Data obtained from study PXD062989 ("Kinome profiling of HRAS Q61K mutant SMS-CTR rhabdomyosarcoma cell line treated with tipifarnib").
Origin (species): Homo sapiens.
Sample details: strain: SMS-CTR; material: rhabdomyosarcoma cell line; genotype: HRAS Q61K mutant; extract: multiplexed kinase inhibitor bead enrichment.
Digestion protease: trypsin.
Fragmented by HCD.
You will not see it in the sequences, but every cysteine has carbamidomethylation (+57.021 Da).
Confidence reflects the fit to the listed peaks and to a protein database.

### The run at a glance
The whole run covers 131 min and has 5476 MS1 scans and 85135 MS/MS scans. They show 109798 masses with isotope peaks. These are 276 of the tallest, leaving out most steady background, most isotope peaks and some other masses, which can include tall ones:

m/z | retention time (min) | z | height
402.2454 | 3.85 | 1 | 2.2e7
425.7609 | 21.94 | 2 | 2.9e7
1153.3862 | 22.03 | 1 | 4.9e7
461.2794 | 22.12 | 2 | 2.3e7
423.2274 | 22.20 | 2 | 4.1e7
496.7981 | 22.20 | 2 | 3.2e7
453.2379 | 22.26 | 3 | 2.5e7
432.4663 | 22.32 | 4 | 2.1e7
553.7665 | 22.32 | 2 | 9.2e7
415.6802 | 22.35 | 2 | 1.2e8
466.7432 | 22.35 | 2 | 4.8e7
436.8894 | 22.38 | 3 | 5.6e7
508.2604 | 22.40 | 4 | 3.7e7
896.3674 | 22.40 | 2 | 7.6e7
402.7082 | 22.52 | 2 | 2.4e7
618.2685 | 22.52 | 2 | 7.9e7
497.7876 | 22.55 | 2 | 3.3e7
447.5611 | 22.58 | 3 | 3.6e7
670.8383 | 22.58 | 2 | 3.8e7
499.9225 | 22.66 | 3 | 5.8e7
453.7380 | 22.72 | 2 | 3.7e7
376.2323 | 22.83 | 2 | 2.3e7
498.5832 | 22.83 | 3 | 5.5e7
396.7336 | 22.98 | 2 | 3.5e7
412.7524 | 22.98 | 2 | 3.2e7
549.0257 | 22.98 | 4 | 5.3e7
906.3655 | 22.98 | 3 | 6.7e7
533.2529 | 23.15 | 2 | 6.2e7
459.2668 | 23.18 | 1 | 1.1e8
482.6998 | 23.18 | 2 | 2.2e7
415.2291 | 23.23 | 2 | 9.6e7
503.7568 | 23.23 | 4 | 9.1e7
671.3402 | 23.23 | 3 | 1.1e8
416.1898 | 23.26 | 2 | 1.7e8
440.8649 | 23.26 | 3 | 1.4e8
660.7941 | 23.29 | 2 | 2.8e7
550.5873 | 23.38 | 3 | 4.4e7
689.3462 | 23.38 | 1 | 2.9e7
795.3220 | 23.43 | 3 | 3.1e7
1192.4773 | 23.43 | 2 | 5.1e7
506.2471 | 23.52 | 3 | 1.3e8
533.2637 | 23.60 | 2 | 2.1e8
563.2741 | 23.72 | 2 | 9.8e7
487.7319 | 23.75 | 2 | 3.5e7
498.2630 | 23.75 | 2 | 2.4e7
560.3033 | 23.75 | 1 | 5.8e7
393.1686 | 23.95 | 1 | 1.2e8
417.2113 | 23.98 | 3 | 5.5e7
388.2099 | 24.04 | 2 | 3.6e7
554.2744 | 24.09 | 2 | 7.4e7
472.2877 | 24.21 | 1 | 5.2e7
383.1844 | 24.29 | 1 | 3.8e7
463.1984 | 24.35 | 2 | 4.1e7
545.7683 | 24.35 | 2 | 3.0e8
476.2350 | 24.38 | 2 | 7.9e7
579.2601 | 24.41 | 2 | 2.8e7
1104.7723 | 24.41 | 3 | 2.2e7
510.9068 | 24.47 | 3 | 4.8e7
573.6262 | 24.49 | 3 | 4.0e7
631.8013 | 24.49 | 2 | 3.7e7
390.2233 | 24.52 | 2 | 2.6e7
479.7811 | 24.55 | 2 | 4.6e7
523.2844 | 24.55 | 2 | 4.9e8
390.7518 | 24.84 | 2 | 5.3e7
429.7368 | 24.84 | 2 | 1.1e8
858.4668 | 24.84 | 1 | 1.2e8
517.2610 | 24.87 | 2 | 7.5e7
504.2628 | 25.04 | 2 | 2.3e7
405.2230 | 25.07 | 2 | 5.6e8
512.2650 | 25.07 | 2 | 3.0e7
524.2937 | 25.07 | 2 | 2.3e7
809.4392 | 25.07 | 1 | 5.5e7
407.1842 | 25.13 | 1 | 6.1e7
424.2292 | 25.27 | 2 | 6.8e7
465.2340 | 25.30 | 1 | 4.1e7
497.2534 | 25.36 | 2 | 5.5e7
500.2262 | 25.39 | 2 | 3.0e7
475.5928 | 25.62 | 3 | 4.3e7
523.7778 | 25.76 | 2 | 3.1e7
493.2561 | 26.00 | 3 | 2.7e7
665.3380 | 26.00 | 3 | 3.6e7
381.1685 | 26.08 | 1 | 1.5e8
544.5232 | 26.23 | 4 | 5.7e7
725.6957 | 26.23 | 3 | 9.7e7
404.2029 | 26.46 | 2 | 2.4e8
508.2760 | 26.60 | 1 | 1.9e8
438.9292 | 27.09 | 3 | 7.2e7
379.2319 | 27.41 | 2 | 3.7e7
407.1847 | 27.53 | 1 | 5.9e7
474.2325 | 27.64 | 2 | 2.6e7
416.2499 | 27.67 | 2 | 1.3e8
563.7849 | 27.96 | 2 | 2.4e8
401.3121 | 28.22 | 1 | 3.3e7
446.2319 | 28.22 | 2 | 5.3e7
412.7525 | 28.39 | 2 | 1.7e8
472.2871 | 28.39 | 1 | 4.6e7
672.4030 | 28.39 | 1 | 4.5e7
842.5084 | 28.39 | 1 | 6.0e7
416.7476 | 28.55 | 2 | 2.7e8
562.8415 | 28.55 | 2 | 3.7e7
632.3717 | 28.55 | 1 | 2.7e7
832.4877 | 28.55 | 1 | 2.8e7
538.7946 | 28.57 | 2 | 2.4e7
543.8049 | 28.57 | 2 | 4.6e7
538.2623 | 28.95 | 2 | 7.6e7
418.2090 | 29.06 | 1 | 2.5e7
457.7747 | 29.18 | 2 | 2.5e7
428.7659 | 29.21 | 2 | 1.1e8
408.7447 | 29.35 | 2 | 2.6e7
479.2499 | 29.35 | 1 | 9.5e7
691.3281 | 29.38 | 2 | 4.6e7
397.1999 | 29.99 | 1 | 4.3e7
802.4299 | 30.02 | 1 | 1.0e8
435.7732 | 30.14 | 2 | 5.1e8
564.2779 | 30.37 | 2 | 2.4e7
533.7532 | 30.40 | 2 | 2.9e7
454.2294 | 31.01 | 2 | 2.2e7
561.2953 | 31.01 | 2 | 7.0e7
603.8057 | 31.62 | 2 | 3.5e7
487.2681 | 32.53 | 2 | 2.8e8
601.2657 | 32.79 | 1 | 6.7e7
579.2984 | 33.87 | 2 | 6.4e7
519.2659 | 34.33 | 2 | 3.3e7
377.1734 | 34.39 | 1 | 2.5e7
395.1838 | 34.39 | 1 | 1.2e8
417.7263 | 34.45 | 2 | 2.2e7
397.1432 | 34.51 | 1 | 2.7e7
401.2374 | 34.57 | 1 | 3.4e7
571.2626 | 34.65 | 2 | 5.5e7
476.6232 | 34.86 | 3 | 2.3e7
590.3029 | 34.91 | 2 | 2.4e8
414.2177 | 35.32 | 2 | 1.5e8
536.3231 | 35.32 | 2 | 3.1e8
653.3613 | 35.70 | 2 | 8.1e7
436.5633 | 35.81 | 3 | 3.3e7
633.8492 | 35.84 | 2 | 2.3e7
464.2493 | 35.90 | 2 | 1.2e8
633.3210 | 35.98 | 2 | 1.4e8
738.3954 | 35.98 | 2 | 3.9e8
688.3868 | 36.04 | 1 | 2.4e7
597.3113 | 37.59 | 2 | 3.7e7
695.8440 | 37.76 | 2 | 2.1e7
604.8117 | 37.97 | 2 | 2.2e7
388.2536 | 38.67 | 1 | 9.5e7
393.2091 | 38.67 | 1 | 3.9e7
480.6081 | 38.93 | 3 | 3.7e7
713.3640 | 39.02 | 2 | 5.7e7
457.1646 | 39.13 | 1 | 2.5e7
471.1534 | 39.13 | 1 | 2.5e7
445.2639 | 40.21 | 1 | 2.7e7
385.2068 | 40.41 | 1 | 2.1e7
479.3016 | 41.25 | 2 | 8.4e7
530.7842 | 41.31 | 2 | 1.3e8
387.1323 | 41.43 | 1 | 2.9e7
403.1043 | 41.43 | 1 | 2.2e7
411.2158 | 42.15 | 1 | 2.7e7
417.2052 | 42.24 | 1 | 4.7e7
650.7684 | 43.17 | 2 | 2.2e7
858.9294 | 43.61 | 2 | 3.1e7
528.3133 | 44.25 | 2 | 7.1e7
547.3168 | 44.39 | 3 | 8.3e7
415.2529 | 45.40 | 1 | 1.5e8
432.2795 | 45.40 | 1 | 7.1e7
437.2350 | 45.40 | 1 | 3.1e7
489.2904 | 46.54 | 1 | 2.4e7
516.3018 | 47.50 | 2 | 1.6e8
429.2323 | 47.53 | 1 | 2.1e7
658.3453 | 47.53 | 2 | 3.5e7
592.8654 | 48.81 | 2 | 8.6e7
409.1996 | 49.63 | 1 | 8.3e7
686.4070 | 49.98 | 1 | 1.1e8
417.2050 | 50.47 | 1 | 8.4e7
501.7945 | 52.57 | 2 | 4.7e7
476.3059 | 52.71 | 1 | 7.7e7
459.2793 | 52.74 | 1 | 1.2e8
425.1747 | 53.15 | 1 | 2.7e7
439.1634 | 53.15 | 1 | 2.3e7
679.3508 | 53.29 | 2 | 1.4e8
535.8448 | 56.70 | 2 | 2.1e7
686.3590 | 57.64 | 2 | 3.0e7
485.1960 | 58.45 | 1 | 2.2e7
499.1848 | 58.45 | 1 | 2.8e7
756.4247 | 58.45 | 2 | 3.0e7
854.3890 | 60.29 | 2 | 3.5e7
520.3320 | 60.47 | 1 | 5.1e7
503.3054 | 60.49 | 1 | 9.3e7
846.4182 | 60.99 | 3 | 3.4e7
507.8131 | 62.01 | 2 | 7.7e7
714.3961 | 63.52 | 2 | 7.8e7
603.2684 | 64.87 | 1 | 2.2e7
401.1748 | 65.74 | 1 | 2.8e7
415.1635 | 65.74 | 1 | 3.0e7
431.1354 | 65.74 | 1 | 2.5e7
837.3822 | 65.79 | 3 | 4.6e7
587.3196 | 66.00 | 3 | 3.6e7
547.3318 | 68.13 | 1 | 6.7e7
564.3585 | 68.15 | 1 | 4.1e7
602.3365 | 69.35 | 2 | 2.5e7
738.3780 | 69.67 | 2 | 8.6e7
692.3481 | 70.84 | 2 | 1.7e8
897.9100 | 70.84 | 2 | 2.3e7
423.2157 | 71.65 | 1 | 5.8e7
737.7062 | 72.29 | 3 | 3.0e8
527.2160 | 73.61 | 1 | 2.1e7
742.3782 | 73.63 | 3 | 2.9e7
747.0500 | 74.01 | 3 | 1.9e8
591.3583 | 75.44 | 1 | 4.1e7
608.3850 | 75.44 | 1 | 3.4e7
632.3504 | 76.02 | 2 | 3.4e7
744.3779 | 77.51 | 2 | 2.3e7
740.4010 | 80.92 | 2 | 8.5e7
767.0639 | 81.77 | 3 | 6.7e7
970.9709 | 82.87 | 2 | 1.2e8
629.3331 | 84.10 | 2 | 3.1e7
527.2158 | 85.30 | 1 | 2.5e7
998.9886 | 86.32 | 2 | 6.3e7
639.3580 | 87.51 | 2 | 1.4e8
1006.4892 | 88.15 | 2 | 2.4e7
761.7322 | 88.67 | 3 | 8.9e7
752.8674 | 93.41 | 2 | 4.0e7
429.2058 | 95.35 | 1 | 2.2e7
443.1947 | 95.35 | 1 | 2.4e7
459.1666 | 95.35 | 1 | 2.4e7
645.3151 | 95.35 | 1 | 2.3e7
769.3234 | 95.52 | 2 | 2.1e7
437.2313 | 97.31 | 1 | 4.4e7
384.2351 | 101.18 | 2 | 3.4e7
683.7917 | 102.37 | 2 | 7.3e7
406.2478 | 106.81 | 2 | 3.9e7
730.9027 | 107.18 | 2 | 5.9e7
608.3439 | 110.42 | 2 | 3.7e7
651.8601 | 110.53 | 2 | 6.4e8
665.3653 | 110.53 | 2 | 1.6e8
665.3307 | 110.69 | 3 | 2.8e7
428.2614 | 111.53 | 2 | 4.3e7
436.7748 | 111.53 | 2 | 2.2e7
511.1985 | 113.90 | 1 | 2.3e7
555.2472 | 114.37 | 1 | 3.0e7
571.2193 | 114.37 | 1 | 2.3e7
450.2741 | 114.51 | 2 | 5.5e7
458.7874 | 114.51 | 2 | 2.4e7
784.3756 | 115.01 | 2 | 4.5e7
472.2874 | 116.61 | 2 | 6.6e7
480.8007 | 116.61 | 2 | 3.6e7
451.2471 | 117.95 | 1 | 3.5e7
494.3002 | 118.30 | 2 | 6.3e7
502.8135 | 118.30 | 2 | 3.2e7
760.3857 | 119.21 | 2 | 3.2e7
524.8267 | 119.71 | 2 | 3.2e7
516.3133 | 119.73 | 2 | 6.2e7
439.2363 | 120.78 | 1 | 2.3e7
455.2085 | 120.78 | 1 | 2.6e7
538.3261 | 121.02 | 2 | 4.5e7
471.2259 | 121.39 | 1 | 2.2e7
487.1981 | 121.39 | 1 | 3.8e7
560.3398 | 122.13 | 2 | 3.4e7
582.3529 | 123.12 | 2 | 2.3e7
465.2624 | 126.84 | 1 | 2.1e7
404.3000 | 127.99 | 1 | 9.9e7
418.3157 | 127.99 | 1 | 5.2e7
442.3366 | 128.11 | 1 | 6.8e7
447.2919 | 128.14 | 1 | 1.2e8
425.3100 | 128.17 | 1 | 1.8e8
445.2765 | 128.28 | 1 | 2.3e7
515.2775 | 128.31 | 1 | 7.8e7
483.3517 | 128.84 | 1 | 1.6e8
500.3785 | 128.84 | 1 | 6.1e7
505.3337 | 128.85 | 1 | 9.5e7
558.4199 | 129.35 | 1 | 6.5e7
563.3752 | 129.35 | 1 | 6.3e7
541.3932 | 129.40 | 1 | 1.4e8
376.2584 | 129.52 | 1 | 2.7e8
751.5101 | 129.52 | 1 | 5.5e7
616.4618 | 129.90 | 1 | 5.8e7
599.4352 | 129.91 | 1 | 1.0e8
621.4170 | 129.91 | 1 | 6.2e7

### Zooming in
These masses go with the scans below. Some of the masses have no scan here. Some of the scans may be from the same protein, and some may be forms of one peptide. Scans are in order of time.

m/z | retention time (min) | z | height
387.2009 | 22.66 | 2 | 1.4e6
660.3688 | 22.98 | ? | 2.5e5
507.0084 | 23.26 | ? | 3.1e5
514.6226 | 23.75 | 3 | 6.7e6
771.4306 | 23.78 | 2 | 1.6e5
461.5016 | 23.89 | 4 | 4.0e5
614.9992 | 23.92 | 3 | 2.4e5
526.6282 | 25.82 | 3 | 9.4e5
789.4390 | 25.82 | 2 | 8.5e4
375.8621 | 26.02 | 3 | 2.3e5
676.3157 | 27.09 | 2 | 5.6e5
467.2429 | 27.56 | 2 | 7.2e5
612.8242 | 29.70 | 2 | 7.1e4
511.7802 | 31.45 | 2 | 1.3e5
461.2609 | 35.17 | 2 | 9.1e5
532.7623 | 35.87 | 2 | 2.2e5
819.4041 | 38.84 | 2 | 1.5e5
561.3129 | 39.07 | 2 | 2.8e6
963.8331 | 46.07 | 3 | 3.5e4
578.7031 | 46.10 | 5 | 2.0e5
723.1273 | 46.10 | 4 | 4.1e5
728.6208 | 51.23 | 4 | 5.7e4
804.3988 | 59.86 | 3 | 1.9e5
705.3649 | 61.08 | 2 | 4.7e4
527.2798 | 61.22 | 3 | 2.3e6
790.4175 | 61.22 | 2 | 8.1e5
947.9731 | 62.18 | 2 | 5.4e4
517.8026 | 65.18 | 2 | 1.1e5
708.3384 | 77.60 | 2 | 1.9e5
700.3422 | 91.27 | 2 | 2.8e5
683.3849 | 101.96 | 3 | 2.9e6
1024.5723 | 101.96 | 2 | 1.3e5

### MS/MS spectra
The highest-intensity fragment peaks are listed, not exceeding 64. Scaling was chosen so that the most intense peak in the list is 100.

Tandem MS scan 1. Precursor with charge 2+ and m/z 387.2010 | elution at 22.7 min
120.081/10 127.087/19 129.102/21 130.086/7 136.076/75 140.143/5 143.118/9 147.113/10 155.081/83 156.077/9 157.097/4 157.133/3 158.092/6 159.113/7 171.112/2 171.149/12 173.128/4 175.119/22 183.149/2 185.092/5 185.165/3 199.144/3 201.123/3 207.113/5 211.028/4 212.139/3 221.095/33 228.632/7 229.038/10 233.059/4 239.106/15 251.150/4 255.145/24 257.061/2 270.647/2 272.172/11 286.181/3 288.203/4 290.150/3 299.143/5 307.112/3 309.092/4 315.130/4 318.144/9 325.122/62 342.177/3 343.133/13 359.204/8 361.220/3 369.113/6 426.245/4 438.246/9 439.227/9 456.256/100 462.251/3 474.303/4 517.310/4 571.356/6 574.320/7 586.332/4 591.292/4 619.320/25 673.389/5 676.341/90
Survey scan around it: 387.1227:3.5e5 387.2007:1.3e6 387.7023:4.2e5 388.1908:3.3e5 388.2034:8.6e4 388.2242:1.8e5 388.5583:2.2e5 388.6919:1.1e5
Top hit: PGYPSPR
How sure: 99%
Protein: Focal adhesion kinase 1 (PTK2, Q05397)
Fragment matches:
- y1, 175.119
- y2, 272.172
- y3, 359.204
- y4, 456.256
- y4 2+, 228.632
- y5, 619.320
- y6, 676.341
- b2, 155.081
- b3, 318.144
- y1-NH3, 158.092
- y2-NH3, 255.145
- y3-NH3, 342.177
- y4-H2O, 438.246
- y4-NH3, 439.227
- a2, 127.087
- a3, 290.150
- int. PS-CO, 157.097
- int. PS, 185.092
- imm(Y), 136.076

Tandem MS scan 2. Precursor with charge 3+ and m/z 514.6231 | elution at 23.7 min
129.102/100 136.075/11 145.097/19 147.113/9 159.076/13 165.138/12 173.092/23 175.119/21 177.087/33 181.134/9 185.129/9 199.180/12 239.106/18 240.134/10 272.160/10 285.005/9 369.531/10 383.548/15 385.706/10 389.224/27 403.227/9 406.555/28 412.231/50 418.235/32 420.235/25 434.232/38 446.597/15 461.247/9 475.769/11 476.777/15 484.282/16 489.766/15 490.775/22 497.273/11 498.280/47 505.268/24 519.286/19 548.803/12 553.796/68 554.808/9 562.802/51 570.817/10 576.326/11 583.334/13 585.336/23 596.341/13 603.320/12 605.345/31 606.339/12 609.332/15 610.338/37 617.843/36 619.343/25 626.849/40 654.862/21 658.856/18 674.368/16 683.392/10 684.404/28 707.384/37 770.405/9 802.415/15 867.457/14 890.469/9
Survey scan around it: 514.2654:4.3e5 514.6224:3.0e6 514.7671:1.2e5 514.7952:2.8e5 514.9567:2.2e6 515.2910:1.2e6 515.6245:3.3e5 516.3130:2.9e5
Top hit: KPPRPGAPGHLGSLAS
How sure: 99%
Protein: Focal adhesion kinase 1 (PTK2, Q05397)
Fragment matches:
- y2, 177.087
- y13 2+, 610.338
- y14 2+, 658.856
- y15 2+, 707.384
- b10 2+, 498.280
- b12 2+, 583.334
- b13 2+, 626.849
- b14 2+, 683.392
- y2-H2O, 159.076
- y3-H2O, 272.160
- b10-NH3 2+, 489.766
- b13-H2O 2+, 617.843
- int. PPRPGA, 576.326

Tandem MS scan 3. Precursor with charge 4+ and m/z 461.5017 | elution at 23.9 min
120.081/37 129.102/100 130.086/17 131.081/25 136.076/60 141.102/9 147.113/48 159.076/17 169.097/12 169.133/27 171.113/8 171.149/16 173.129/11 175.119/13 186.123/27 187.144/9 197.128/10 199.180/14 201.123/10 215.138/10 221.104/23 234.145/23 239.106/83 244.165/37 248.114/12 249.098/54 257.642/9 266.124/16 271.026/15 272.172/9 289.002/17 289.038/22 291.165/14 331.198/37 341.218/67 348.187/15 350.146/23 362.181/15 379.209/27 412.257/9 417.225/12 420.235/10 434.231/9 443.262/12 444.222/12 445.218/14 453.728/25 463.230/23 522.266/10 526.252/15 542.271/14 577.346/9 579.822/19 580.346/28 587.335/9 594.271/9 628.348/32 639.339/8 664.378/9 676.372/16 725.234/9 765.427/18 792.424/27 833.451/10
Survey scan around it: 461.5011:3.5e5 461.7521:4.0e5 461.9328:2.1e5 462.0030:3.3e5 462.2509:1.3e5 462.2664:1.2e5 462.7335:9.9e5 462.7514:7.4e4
Top hit: QHIYQPVGKPDPAAPPK
How sure: 99%
Protein: Focal adhesion kinase 1 (PTK2, Q05397)
Fragment matches:
- y1, 147.113
- y2, 244.165
- y3, 341.218
- y3 2+, 171.113
- y4, 412.257
- y6, 580.346
- y7 2+, 348.187
- y8, 792.424
- y12 2+, 587.335
- b2, 266.124
- b3, 379.209
- b4, 542.271
- y1-H2O, 129.102
- y1-NH3, 130.086
- b2-H2O, 248.114
- b2-NH3, 249.098
- b3-NH3, 362.181
- b8-NH3 2+, 453.728
- imm(Y), 136.076

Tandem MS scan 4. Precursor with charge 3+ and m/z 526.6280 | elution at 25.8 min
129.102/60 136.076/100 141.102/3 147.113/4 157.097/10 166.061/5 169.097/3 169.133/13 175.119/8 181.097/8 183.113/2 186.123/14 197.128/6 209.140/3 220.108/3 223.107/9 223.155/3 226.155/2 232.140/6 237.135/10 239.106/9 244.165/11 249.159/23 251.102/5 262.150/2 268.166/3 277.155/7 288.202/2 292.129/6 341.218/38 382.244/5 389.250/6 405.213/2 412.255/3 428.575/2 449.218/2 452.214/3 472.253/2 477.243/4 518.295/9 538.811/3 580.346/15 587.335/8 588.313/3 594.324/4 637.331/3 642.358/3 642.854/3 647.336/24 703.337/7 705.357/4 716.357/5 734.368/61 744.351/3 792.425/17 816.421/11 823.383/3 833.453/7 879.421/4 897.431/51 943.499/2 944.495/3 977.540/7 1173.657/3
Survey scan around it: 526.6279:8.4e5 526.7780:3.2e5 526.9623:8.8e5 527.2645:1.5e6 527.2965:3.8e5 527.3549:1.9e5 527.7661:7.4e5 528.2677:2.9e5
Relative to scan 3, this peptide measures about 265.12 Da lighter. The peaks in common include scan 3's y1, y2, y3, y4, y6, y8 and y12 2+. Shifted by that mass: scan 3's b4 to 277.155 (b2 here).
Top hit: IYQPVGKPDPAAPPK
How sure: 99%
Protein: Focal adhesion kinase 1 (PTK2, Q05397)
Fragment matches:
- y1, 147.113
- y2, 244.165
- y3, 341.218
- y4, 412.255
- y6, 580.346
- y8, 792.425
- y10, 977.540
- y11 2+, 538.811
- y12, 1173.657
- y12 2+, 587.335
- b2, 277.155
- b3, 405.213
- y1-H2O, 129.102
- y2-H2O, 226.155
- y13-H2O 2+, 642.358
- y13-NH3 2+, 642.854
- a2, 249.159
- int. PVGK, 382.244
- int. PDPAA, 452.214
- int. PVGKPD, 594.324
- imm(Y), 136.076

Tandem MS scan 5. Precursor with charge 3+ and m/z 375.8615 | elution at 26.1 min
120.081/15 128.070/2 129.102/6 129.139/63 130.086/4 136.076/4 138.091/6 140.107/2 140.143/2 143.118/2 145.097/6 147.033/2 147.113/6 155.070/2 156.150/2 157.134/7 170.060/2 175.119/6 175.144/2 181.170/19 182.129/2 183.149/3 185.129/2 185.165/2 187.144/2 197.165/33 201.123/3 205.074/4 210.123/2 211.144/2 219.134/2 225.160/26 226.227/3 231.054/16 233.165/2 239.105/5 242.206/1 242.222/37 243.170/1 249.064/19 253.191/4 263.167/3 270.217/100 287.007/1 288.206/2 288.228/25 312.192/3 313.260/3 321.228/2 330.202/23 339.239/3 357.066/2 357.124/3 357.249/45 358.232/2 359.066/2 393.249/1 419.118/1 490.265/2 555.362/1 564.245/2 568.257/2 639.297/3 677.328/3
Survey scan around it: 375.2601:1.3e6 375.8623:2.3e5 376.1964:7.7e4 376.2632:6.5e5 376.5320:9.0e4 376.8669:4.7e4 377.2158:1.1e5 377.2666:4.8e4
Top hit: LPTHLMEER
How sure: 40%
Protein: Focal adhesion kinase 1 (PTK2, Q05397), if the peptide is right
Fragment matches:
- y1, 175.119
- y4, 564.245
- y5, 677.328
- b2, 211.144
- b3, 312.192
- a2, 183.149

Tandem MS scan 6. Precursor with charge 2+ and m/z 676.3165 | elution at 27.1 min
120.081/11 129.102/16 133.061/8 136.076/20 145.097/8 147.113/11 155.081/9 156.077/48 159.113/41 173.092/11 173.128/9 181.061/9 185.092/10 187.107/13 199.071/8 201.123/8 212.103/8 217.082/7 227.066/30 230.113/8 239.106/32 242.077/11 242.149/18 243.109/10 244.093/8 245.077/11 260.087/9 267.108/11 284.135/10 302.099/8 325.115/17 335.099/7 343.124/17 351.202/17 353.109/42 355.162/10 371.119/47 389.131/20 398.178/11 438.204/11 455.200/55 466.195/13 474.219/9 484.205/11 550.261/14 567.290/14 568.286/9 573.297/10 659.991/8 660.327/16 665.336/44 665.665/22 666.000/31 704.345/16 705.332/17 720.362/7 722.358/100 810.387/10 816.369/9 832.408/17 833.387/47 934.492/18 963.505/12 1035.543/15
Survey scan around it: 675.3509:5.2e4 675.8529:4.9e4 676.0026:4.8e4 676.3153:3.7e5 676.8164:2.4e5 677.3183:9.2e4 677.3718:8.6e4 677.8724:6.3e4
Top hit: EDGSLQGPIGNQH
How sure: 99%
Protein: Focal adhesion kinase 1 (PTK2, Q05397)
Fragment matches:
- y1, 156.077
- y2, 284.135
- y3, 398.178
- y4, 455.200
- y5, 568.286
- y6, 665.336
- y7, 722.358
- y9, 963.505
- b2, 245.077
- b3, 302.099
- b4, 389.131
- y2-NH3, 267.108
- y7-NH3, 705.332
- y8-NH3, 833.387
- b2-H2O, 227.066
- b4-H2O, 371.119
- b5-H2O, 484.205
- a2, 217.082
- int. GP, 155.081
- int. SL-CO, 173.128
- int. SL, 201.123
- int. DGS-H2O, 242.077
- int. LQ, 242.149
- int. NQ, 243.109
- int. DGS, 260.087

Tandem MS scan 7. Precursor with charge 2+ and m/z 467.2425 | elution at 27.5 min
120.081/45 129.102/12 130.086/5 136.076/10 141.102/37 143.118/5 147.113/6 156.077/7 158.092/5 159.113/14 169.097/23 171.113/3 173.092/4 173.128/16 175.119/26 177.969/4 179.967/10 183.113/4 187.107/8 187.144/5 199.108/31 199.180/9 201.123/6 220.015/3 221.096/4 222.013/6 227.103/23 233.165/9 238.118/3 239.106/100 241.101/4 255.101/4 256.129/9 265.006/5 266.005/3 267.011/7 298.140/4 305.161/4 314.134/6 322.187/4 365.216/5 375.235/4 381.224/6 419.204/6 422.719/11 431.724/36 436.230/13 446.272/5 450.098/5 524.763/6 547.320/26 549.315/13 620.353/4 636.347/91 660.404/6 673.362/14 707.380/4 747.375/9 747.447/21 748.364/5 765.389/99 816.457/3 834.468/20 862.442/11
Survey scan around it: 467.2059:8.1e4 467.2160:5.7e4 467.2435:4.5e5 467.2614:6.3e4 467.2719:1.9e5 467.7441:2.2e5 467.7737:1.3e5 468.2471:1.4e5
Top hit: APESINFR
How sure: 99%
Protein: Focal adhesion kinase 1 (PTK2, Q05397)
Fragment matches:
- y1, 175.119
- y2, 322.187
- y3, 436.230
- y4, 549.315
- y5, 636.347
- y6, 765.389
- y7, 862.442
- y7 2+, 431.724
- b2, 169.097
- b3, 298.140
- y1-NH3, 158.092
- y2-NH3, 305.161
- y3-NH3, 419.204
- y6-H2O, 747.375
- y6-NH3, 748.364
- y7-H2O 2+, 422.719
- a2, 141.102
- int. SI-CO, 173.128
- int. SI-H2O, 183.113
- int. PE-CO, 199.108
- int. SI, 201.123
- int. PE, 227.103
- int. PES, 314.134
- imm(F), 120.081

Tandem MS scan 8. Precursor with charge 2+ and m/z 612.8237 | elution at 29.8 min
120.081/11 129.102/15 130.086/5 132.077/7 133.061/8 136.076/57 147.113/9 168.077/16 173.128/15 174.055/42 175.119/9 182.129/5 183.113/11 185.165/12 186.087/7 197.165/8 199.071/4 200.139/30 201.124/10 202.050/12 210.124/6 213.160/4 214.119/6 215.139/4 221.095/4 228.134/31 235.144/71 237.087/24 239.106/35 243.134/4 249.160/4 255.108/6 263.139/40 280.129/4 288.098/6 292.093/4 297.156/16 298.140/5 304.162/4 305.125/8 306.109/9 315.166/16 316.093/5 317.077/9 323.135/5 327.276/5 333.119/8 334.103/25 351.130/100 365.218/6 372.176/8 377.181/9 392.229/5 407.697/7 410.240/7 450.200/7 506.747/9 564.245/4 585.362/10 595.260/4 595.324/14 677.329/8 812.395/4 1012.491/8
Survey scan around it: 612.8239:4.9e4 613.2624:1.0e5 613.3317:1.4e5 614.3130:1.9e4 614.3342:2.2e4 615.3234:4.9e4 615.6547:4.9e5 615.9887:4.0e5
Top hit: VLPTHLMEER
How sure: 75%
Protein: Focal adhesion kinase 1 (PTK2, Q05397), if the peptide is right
Fragment matches:
- y1, 175.119
- y2, 304.162
- y4, 564.245
- y5, 677.329
- y6 2+, 407.697
- y8, 1012.491
- y8 2+, 506.747
- b2, 213.160
- a2, 185.165

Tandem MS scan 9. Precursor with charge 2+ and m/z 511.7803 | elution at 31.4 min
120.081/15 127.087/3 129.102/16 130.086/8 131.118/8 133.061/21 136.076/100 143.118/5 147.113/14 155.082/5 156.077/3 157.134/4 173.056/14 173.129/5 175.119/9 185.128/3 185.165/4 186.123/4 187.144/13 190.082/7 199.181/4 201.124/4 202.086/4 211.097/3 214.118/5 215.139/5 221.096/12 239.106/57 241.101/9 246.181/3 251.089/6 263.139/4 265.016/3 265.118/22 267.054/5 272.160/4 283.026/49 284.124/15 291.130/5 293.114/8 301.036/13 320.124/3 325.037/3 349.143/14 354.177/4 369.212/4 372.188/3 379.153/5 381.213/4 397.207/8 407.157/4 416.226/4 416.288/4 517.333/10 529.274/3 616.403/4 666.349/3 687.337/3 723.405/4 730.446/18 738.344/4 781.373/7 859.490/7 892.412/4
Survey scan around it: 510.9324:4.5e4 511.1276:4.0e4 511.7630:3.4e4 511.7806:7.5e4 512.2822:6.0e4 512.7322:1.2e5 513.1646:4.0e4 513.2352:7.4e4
Top hit: YENVTGLVK
How sure: 99%
Protein: Focal adhesion kinase 1 (PTK2, Q05397)
Fragment matches:
- y1, 147.113
- y2, 246.181
- y4, 416.288
- y5, 517.333
- y6, 616.403
- y7, 730.446
- y8, 859.490
- b2, 293.114
- b3, 407.157
- y1-H2O, 129.102
- y1-NH3, 130.086
- a2, 265.118
- int. TGL, 272.160
- int. NVTG, 372.188
- imm(Y), 136.076

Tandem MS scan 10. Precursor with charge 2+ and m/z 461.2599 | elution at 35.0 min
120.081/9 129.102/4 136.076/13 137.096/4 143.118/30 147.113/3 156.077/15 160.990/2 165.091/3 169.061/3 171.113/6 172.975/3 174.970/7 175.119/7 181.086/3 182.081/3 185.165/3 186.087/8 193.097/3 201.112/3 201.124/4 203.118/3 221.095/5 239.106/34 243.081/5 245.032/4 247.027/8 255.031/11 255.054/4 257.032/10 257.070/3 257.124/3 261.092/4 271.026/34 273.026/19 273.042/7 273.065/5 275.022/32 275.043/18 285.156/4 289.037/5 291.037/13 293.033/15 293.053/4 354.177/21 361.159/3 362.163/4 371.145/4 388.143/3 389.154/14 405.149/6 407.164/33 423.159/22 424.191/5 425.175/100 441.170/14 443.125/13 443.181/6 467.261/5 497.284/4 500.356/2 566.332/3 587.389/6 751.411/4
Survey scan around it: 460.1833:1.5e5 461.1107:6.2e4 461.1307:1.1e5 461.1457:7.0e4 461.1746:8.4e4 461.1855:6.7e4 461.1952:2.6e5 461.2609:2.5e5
Top hit: GIGQVLPTH
How sure: 85%
Protein: Focal adhesion kinase 1 (PTK2, Q05397)
Fragment matches:
- y1, 156.077
- y2, 257.124
- y3, 354.177
- y4, 467.261
- y5, 566.332
- y7, 751.411
- b2, 171.113
- a2, 143.118

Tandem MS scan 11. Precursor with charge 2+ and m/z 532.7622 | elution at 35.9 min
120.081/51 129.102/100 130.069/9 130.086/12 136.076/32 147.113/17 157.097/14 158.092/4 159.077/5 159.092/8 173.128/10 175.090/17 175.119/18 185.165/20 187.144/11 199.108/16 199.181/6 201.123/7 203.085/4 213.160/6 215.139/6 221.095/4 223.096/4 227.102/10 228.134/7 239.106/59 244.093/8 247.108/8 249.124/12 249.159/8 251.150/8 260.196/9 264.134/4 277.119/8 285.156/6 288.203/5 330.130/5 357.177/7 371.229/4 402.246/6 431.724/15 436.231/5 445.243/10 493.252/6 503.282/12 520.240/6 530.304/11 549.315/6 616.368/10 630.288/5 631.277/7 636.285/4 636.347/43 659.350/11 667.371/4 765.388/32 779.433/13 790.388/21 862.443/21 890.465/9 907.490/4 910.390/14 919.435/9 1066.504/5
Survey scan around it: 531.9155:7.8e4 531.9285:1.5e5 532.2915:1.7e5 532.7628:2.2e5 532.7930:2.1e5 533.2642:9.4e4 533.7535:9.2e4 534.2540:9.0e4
Relative to scan 7, this peptide measures about 131.04 Da heavier. The peaks in common include scan 7's y1, y3, y4, y5, y6, y7 and y7 2+.
Top hit: MAPESINFR
How sure: 99%
Protein: Focal adhesion kinase 1 (PTK2, Q05397)
Fragment matches:
- y1, 175.119
- y3, 436.231
- y4, 549.315
- y5, 636.347
- y6, 765.388
- y7, 862.443
- y7 2+, 431.724
- b2, 203.085
- y1-NH3, 158.092
- a2, 175.090
- imm(F), 120.081

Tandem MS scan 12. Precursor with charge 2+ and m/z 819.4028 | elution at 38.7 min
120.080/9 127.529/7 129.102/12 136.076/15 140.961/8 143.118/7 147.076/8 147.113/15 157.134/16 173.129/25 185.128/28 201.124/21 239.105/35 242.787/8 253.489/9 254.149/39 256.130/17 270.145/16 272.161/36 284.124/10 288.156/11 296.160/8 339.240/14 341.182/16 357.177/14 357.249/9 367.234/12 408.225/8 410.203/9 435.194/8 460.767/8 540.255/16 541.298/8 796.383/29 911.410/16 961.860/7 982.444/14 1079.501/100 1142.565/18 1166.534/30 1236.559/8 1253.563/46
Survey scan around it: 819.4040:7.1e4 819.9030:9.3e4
Top hit: LASLSSPADSYNEGVK
How sure: 99%
Protein: Focal adhesion kinase 1 (PTK2, Q05397)
Fragment matches:
- y1, 147.113
- y7, 796.383
- y8, 911.410
- y9, 982.444
- y10, 1079.501
- y10 2+, 540.255
- y11, 1166.534
- y12, 1253.563
- b2, 185.128
- b3, 272.161
- y1-H2O, 129.102
- b3-H2O, 254.149
- b4-H2O, 367.234
- b6-H2O, 541.298
- a2, 157.134
- int. SL-CO, 173.129
- int. SL, 201.124
- int. SPA, 256.130
- int. SLS-H2O, 270.145
- int. PAD, 284.124
- int. SLS, 288.156
- imm(Y), 136.076

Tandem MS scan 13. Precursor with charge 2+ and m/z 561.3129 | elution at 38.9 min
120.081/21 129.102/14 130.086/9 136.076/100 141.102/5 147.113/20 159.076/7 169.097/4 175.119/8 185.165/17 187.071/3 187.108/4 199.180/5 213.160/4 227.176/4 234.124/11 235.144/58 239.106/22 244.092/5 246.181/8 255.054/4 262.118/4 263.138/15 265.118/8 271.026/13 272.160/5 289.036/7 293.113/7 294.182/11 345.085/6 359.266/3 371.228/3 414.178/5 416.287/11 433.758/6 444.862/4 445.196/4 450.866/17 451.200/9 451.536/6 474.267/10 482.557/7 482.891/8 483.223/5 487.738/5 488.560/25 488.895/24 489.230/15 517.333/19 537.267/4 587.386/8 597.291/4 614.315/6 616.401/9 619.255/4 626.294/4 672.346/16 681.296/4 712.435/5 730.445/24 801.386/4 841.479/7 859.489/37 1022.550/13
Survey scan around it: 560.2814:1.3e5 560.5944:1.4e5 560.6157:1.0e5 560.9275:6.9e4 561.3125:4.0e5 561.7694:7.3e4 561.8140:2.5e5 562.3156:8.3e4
Compared with scan 9, this peptide measures about 99.07 Da heavier. Recurring here: that scan's y1, y2, y4, y5, y6, y7 and y8.
Top hit: VYENVTGLVK
How sure: 99%
Protein: Focal adhesion kinase 1 (PTK2, Q05397)
Fragment matches:
- y1, 147.113
- y2, 246.181
- y3, 359.266
- y4, 416.287
- y5, 517.333
- y6, 616.401
- y7, 730.445
- y8, 859.489
- y9, 1022.550
- b2, 263.138
- y1-H2O, 129.102
- y1-NH3, 130.086
- y7-H2O, 712.435
- y8-H2O, 841.479
- a2, 235.144
- int. TG, 159.076
- int. LV-CO, 185.165
- int. LV, 213.160
- int. EN, 244.092
- int. YE-CO, 265.118
- int. TGL, 272.160
- int. YE, 293.113
- int. VTGL, 371.228
- imm(Y), 136.076

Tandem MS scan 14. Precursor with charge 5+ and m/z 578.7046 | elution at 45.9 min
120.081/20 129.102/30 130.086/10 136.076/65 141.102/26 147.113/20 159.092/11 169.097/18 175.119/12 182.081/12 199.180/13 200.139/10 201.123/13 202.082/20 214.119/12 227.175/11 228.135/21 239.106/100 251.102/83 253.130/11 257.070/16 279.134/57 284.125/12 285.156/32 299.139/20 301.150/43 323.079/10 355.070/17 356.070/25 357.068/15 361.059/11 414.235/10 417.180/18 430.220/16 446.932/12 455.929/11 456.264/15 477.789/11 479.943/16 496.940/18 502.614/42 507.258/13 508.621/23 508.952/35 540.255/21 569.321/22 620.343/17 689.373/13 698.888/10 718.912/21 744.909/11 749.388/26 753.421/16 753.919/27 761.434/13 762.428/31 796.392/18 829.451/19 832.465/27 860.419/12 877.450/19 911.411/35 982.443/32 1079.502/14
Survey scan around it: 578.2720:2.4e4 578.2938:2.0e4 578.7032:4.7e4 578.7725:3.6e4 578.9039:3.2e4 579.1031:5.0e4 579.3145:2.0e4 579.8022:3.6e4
Against scan 12, this peptide measures about 1251.70 Da heavier. Shared peaks include that scan's y1, y7, y8, y9, y10 and y10 2+.
Top hit: KPPRPGAPGHLGSLASLSSPADSYNEGVK
How sure: 90%
Protein: Focal adhesion kinase 1 (PTK2, Q05397)
Fragment matches:
- y1, 147.113
- y7, 796.392
- y8, 911.411
- y9, 982.443
- y10, 1079.502
- y10 2+, 540.255
- b14 3+, 455.929
- b15 2+, 718.912
- b16 2+, 762.428
- b16 3+, 508.621
- y1-H2O, 129.102
- y1-NH3, 130.086
- y4-H2O, 414.235
- b16-H2O 2+, 753.421
- b16-NH3 2+, 753.919
- int. PAD, 284.125
- imm(Y), 136.076
- b14 3+ isotope, 456.264
- b16 3+ isotope, 508.952
Likely co-fragmented peptide: DYQELM(+15.99)NVK (2+), giving y4 507.258, y5 620.343, y6 749.388, y7 877.450

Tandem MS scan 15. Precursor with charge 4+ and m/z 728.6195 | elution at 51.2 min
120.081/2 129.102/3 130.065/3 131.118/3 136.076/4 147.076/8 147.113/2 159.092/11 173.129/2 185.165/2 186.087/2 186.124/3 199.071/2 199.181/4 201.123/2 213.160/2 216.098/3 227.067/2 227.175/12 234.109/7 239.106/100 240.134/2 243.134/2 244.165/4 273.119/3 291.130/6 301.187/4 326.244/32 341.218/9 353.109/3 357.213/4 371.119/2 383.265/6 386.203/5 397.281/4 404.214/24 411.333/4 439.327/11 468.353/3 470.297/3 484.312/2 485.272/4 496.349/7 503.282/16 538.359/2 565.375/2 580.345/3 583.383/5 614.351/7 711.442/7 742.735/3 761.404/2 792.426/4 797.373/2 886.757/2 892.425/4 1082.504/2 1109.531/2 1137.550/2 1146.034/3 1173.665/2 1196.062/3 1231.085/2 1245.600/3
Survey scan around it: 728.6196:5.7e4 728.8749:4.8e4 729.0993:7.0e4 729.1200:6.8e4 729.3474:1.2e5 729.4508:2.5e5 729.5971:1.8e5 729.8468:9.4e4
Top hit: EDGSLQGPIGN(+0.98)QHIYQPVGKPDPAAPPK
How sure: 25%
Runners-up: EDGSLQ(+0.98)GPIGNQHIYQPVGKPDPAAPPK (25%); EDGSLQGPIGNQ(+0.98)HIYQPVGKPDPAAPPK (20%); EDGSLQGPIGNQHIYQ(+0.98)PVGKPDPAAPPK (15%)
The peaks do not settle the modification site.
Protein: Focal adhesion kinase 1 (PTK2, Q05397)
Fragment matches, assuming the first:
- y1, 147.113
- y2, 244.165
- y3, 341.218
- y6, 580.345
- y8, 792.426
- y12, 1173.665
- y22 3+, 761.404
- y1-H2O, 129.102
- b2-H2O, 227.067
- b4-H2O, 371.119
- imm(Y), 136.076

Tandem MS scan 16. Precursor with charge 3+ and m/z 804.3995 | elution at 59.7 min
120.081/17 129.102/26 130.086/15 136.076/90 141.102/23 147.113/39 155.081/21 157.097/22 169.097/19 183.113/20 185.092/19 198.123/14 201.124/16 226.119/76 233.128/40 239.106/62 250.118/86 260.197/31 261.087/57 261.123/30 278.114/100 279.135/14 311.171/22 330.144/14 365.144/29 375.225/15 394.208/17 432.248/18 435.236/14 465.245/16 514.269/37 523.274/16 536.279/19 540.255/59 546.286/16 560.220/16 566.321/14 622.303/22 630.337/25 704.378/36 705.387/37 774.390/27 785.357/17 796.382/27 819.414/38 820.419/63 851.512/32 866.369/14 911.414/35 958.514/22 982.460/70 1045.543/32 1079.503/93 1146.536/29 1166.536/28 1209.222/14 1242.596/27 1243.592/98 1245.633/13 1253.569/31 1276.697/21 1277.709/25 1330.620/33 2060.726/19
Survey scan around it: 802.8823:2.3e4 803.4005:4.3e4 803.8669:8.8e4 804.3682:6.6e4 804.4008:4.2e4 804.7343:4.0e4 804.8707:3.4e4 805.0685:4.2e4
Against scan 14, this peptide measures about 478.31 Da lighter. The peaks in common include scan 14's y1, y7, y8, y9, y10 and y10 2+. Shifted by that mass, divided by the ion's charge: scan 14's b16 2+ to 523.274 (b12 2+ here).
Top hit: PGAPGHLGSLASLSSPADSYNEGVK
How sure: 99%
Protein: Focal adhesion kinase 1 (PTK2, Q05397)
Fragment matches:
- y1, 147.113
- y4, 432.248
- y5, 546.286
- y7, 796.382
- y8, 911.414
- y9, 982.460
- y10, 1079.503
- y10 2+, 540.255
- y11, 1166.536
- y12, 1253.569
- y16 2+, 819.414
- b2, 155.081
- b3, 226.119
- b7, 630.337
- b9, 774.390
- b11, 958.514
- b12, 1045.543
- b12 2+, 523.274
- y1-H2O, 129.102
- y1-NH3, 130.086
- b10-H2O 2+, 435.236
- b12-H2O 2+, 514.269
- a3, 198.123
- int. AP-CO, 141.102
- int. GV, 157.097
- int. AP, 169.097
- int. SL-H2O, 183.113
- int. SP, 185.092
- int. SL, 201.124
- int. YN-CO, 250.118
- int. YN, 278.114
- int. SYN, 365.144
- imm(Y), 136.076

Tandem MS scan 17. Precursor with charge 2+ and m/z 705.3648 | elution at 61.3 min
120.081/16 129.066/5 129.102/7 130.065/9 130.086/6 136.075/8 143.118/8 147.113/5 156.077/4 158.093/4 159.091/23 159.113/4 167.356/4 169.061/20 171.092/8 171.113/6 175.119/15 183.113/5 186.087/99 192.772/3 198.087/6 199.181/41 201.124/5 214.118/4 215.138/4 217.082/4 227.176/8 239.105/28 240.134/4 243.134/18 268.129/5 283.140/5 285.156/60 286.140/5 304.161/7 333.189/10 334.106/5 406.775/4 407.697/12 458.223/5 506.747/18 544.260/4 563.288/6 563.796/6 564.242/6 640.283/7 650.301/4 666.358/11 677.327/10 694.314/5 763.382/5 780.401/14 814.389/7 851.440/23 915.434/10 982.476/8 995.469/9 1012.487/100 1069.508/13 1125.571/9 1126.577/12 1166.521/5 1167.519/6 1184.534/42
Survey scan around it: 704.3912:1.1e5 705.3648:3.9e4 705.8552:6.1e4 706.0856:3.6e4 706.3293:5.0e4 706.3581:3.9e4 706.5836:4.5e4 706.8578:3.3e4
Top hit: GQVLPTHLMEER
How sure: 99%
Protein: Focal adhesion kinase 1 (PTK2, Q05397)
Fragment matches:
- y1, 175.119
- y2, 304.161
- y4, 564.242
- y5, 677.327
- y6, 814.389
- y6 2+, 407.697
- y7, 915.434
- y7 2+, 458.223
- y8, 1012.487
- y8 2+, 506.747
- y9, 1125.571
- y9 2+, 563.288
- b2, 186.087
- b3, 285.156
- y8-NH3, 995.469
- b2-NH3, 169.061
- b3-NH3, 268.129
- a2, 158.093
- y9 isotope, 1126.577

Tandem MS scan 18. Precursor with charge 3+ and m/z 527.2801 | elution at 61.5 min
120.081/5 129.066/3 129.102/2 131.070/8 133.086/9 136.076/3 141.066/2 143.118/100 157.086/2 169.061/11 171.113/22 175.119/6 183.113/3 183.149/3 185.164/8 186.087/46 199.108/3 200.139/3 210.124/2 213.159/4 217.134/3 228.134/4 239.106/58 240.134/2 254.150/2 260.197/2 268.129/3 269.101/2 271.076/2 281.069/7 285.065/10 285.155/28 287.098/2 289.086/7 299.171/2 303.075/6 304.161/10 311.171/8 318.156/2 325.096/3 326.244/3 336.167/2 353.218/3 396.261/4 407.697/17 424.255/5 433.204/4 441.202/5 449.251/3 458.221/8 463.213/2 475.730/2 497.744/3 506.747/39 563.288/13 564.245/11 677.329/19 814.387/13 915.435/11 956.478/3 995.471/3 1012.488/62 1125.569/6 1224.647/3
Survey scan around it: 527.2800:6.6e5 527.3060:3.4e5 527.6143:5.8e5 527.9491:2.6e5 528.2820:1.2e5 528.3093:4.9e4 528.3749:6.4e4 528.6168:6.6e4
Compared with scan 17, this peptide measures about 170.10 Da heavier. Recurring here: that scan's y6, y6 2+, y7, y7 2+, y8, y8 2+, y9 and y9 2+.
Top hit: GIGQVLPTHLMEER
How sure: 99%
Protein: Focal adhesion kinase 1 (PTK2, Q05397)
Fragment matches:
- y1, 175.119
- y2, 304.161
- y3, 433.204
- y4, 564.245
- y5, 677.329
- y6, 814.387
- y6 2+, 407.697
- y7, 915.435
- y7 2+, 458.221
- y8, 1012.488
- y8 2+, 506.747
- y9, 1125.569
- y9 2+, 563.288
- y10, 1224.647
- b2, 171.113
- b3, 228.134
- y8-H2O 2+, 497.744
- b3-H2O, 210.124
- a2, 143.118
- a3, 200.139
- int. VL-CO, 185.164
- int. GQ, 186.087
- int. PT, 199.108
- int. VL, 213.159
- int. GQV, 285.155
- int. IGQ, 299.171
- int. PTH-H2O, 318.156
- int. PTH, 336.167
- int. LPTH, 449.251

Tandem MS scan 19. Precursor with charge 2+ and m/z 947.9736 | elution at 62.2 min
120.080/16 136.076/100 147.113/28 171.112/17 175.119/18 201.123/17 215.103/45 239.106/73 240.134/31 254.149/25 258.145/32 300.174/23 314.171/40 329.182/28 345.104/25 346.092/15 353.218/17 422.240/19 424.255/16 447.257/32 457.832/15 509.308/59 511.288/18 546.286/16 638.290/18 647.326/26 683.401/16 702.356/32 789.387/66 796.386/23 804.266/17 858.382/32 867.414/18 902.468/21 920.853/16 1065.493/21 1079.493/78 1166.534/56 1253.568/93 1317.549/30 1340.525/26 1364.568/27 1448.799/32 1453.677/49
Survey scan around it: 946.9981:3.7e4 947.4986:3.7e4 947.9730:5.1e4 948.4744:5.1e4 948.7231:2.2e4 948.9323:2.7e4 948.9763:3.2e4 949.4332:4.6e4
Against scan 12, this peptide measures about 257.14 Da heavier. Shared peaks include that scan's y1, y7, y10, y11 and y12.
Top hit: LGSLASLSSPADSYNEGVK
How sure: 99%
Protein: Focal adhesion kinase 1 (PTK2, Q05397)
Fragment matches:
- y1, 147.113
- y5, 546.286
- y7, 796.386
- y10, 1079.493
- y11, 1166.534
- y12, 1253.568
- y14, 1453.677
- b2, 171.112
- b3, 258.145
- b3-H2O, 240.134
- b4-H2O, 353.218
- b5-H2O, 424.255
- b6-H2O, 511.288
- int. SL, 201.123
- int. GSLA, 329.182
- imm(Y), 136.076

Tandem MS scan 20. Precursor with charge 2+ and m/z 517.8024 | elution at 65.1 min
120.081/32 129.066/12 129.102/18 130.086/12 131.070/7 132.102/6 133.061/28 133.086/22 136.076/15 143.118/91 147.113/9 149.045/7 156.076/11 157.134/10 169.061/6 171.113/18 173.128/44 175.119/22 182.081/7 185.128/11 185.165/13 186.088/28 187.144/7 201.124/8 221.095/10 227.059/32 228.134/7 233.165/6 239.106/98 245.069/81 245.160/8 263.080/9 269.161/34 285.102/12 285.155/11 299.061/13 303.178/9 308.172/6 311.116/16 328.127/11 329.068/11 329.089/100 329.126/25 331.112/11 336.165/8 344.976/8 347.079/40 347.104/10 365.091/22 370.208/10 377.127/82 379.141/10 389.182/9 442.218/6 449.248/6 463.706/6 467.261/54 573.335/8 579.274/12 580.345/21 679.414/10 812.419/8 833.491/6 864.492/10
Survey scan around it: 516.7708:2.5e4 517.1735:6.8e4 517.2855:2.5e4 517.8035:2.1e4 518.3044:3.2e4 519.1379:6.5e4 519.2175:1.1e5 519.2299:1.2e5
Compared with scan 10, this peptide measures about 113.09 Da heavier. The peaks in common include that scan's b2. Moved by the same mass: scan 10's y1 to 269.161 (y2 here), y2 to 370.208 (y3 here), y3 to 467.261 (y4 here), y4 to 580.345 (y5 here), y5 to 679.414 (y6 here).
Top hit: GIGQVLPTHL
How sure: 99%
Protein: Focal adhesion kinase 1 (PTK2, Q05397)
Fragment matches:
- y1, 132.102
- y2, 269.161
- y3, 370.208
- y4, 467.261
- y5, 580.345
- y6, 679.414
- y8, 864.492
- b2, 171.113
- b3, 228.134
- y4-H2O, 449.248
- a2, 143.118
- int. GQV, 285.155
- int. PTH, 336.165

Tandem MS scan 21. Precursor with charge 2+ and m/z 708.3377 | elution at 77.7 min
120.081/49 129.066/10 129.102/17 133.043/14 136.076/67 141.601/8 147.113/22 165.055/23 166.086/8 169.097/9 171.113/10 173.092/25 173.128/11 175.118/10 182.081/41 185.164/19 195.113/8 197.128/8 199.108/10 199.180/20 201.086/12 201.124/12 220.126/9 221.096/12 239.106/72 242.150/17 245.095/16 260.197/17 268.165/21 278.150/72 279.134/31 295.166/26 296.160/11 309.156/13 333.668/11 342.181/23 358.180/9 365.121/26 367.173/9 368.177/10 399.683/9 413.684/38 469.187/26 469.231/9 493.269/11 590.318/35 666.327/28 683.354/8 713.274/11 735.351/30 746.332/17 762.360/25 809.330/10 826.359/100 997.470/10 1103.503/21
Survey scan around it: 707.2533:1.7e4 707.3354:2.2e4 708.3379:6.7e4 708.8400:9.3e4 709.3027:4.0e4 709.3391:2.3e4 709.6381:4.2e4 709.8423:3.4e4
Top hit: LPM(+15.99)PPNCPPTLY
How sure: 98%
Protein: Focal adhesion kinase 1 (PTK2, Q05397)
Fragment matches:
- y1, 182.081
- y2, 295.166
- y4, 493.269
- y5, 590.318
- b3, 358.180
- b6, 666.327
- b7, 826.359
- b7-CH4SO, 762.360
- b7-NH3, 809.330
- b10-H2O, 1103.503
- int. PPT-H2O, 278.150
- int. PPT, 296.160
- int. PPN, 309.156
- int. PPNC, 469.187
- int. PM(+15.99)PPNC, 713.274
- imm(C(cam)), 133.043
- imm(Y), 136.076

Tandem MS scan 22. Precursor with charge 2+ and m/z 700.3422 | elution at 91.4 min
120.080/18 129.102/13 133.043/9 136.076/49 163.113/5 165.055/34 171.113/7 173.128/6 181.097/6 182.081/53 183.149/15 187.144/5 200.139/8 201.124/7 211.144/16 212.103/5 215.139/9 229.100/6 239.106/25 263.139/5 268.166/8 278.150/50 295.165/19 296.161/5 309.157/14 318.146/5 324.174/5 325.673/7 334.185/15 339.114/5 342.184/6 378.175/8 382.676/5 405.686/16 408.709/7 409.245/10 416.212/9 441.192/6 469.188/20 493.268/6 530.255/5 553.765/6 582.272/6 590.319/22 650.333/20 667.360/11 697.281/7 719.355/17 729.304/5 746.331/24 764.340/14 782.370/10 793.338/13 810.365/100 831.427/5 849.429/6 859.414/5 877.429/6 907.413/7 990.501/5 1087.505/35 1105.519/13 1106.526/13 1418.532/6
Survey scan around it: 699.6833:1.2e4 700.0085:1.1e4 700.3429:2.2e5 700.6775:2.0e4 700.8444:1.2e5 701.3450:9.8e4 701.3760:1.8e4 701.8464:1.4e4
Against scan 21, the neutral mass is about 15.99 Da lighter. Shared peaks include that scan's y1, y2, y4 and y5. Shifted by that mass: scan 21's b3 to 342.184, b6 to 650.333, b7 to 810.365.
Top hit: LPMPPNCPPTLY
How sure: 99%
Protein: Focal adhesion kinase 1 (PTK2, Q05397)
Fragment matches:
- y1, 182.081
- y2, 295.165
- y4, 493.268
- y5, 590.319
- b2, 211.144
- b3, 342.184
- b6, 650.333
- b7, 810.365
- b8, 907.413
- b10, 1105.519
- b3-H2O, 324.174
- b7-NH3, 793.338
- b10-H2O, 1087.505
- a2, 183.149
- a7, 782.370
- int. TL-CO, 187.144
- int. PN, 212.103
- int. TL, 215.139
- int. PM, 229.100
- int. PPT-H2O, 278.150
- int. PPT, 296.161
- int. PPN, 309.157
- int. PPTL, 409.245
- int. PPNC, 469.188
- int. PMPPNC, 697.281
- imm(C(cam)), 133.043
- imm(Y), 136.076
- b10 isotope, 1106.526

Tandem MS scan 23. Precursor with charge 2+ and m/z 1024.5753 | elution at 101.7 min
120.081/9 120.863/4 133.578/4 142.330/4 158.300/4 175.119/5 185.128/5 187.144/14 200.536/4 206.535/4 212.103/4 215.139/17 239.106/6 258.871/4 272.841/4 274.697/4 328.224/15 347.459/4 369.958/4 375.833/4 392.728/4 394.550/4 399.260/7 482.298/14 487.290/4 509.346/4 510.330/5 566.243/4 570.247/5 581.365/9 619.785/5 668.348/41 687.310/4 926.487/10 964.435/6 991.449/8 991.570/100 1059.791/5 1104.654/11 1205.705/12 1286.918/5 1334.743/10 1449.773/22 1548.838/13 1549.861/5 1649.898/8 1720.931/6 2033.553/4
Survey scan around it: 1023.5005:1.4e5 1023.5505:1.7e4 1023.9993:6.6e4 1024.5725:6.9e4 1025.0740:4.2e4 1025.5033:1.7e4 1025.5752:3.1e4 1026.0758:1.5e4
Top hit: TLLATVDETIPLLPASTHR
How sure: 99%
Protein: Focal adhesion kinase 1 (PTK2, Q05397)
Fragment matches:
- y1, 175.119
- y6, 668.348
- y9, 991.570
- y10, 1104.654
- y11, 1205.705
- y12, 1334.743
- y13, 1449.773
- y14, 1548.838
- y15, 1649.898
- y16, 1720.931
- b2, 215.139
- b3, 328.224
- b4, 399.260
- b5-H2O, 482.298
- b6-H2O, 581.365
- b9-H2O, 926.487
- a2, 187.144
- int. LA, 185.128

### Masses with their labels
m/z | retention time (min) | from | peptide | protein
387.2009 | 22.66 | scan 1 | PGYPSPR | PTK2
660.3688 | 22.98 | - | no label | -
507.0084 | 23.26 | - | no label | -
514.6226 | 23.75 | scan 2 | KPPRPGAPGHLGSLAS | PTK2
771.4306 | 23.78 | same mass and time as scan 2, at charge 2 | KPPRPGAPGHLGSLAS | PTK2
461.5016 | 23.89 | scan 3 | QHIYQPVGKPDPAAPPK | PTK2
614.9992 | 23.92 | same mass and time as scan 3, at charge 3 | QHIYQPVGKPDPAAPPK | PTK2
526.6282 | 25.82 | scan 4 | IYQPVGKPDPAAPPK | PTK2
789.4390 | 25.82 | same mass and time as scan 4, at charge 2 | IYQPVGKPDPAAPPK | PTK2
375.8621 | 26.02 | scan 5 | LPTHLMEER (only a guess) | PTK2, if the peptide is right
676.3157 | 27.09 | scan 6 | EDGSLQGPIGNQH | PTK2
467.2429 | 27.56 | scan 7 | APESINFR | PTK2
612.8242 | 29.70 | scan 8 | VLPTHLMEER (uncertain) | PTK2, if the peptide is right
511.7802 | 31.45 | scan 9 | YENVTGLVK | PTK2
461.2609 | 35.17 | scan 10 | GIGQVLPTH | PTK2
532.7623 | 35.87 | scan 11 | MAPESINFR | PTK2
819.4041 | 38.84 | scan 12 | LASLSSPADSYNEGVK | PTK2
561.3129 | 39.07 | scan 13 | VYENVTGLVK | PTK2
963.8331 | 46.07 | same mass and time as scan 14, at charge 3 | KPPRPGAPGHLGSLASLSSPADSYNEGVK | PTK2
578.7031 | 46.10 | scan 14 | KPPRPGAPGHLGSLASLSSPADSYNEGVK | PTK2
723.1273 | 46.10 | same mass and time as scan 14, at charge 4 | KPPRPGAPGHLGSLASLSSPADSYNEGVK | PTK2
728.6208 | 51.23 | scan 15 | EDGSLQGPIGN(+0.98)QHIYQPVGKPDPAAPPK (site uncertain) | PTK2
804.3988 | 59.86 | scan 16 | PGAPGHLGSLASLSSPADSYNEGVK | PTK2
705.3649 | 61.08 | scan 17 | GQVLPTHLMEER | PTK2
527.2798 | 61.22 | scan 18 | GIGQVLPTHLMEER | PTK2
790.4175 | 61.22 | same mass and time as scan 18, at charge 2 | GIGQVLPTHLMEER | PTK2
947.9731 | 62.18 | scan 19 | LGSLASLSSPADSYNEGVK | PTK2
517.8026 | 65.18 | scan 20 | GIGQVLPTHL | PTK2
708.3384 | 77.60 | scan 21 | LPM(+15.99)PPNCPPTLY | PTK2
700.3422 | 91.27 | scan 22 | LPMPPNCPPTLY | PTK2
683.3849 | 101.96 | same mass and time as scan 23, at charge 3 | TLLATVDETIPLLPASTHR | PTK2
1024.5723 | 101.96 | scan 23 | TLLATVDETIPLLPASTHR | PTK2

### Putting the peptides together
- Scans 1, 2, 3, 4, 6, 7, 9, 10, 11, 12, 13, 14, 15, 16, 17, 18, 19, 20, 21, 22 and 23: 20 peptides of Focal adhesion kinase 1 (PTK2, Q05397). These scans cover residues 589-597, 641-652, 718-724, 798-811, 847-903, 924-933 and 963-981 of its 1052 residues. Scans 5 and 8 may belong here too.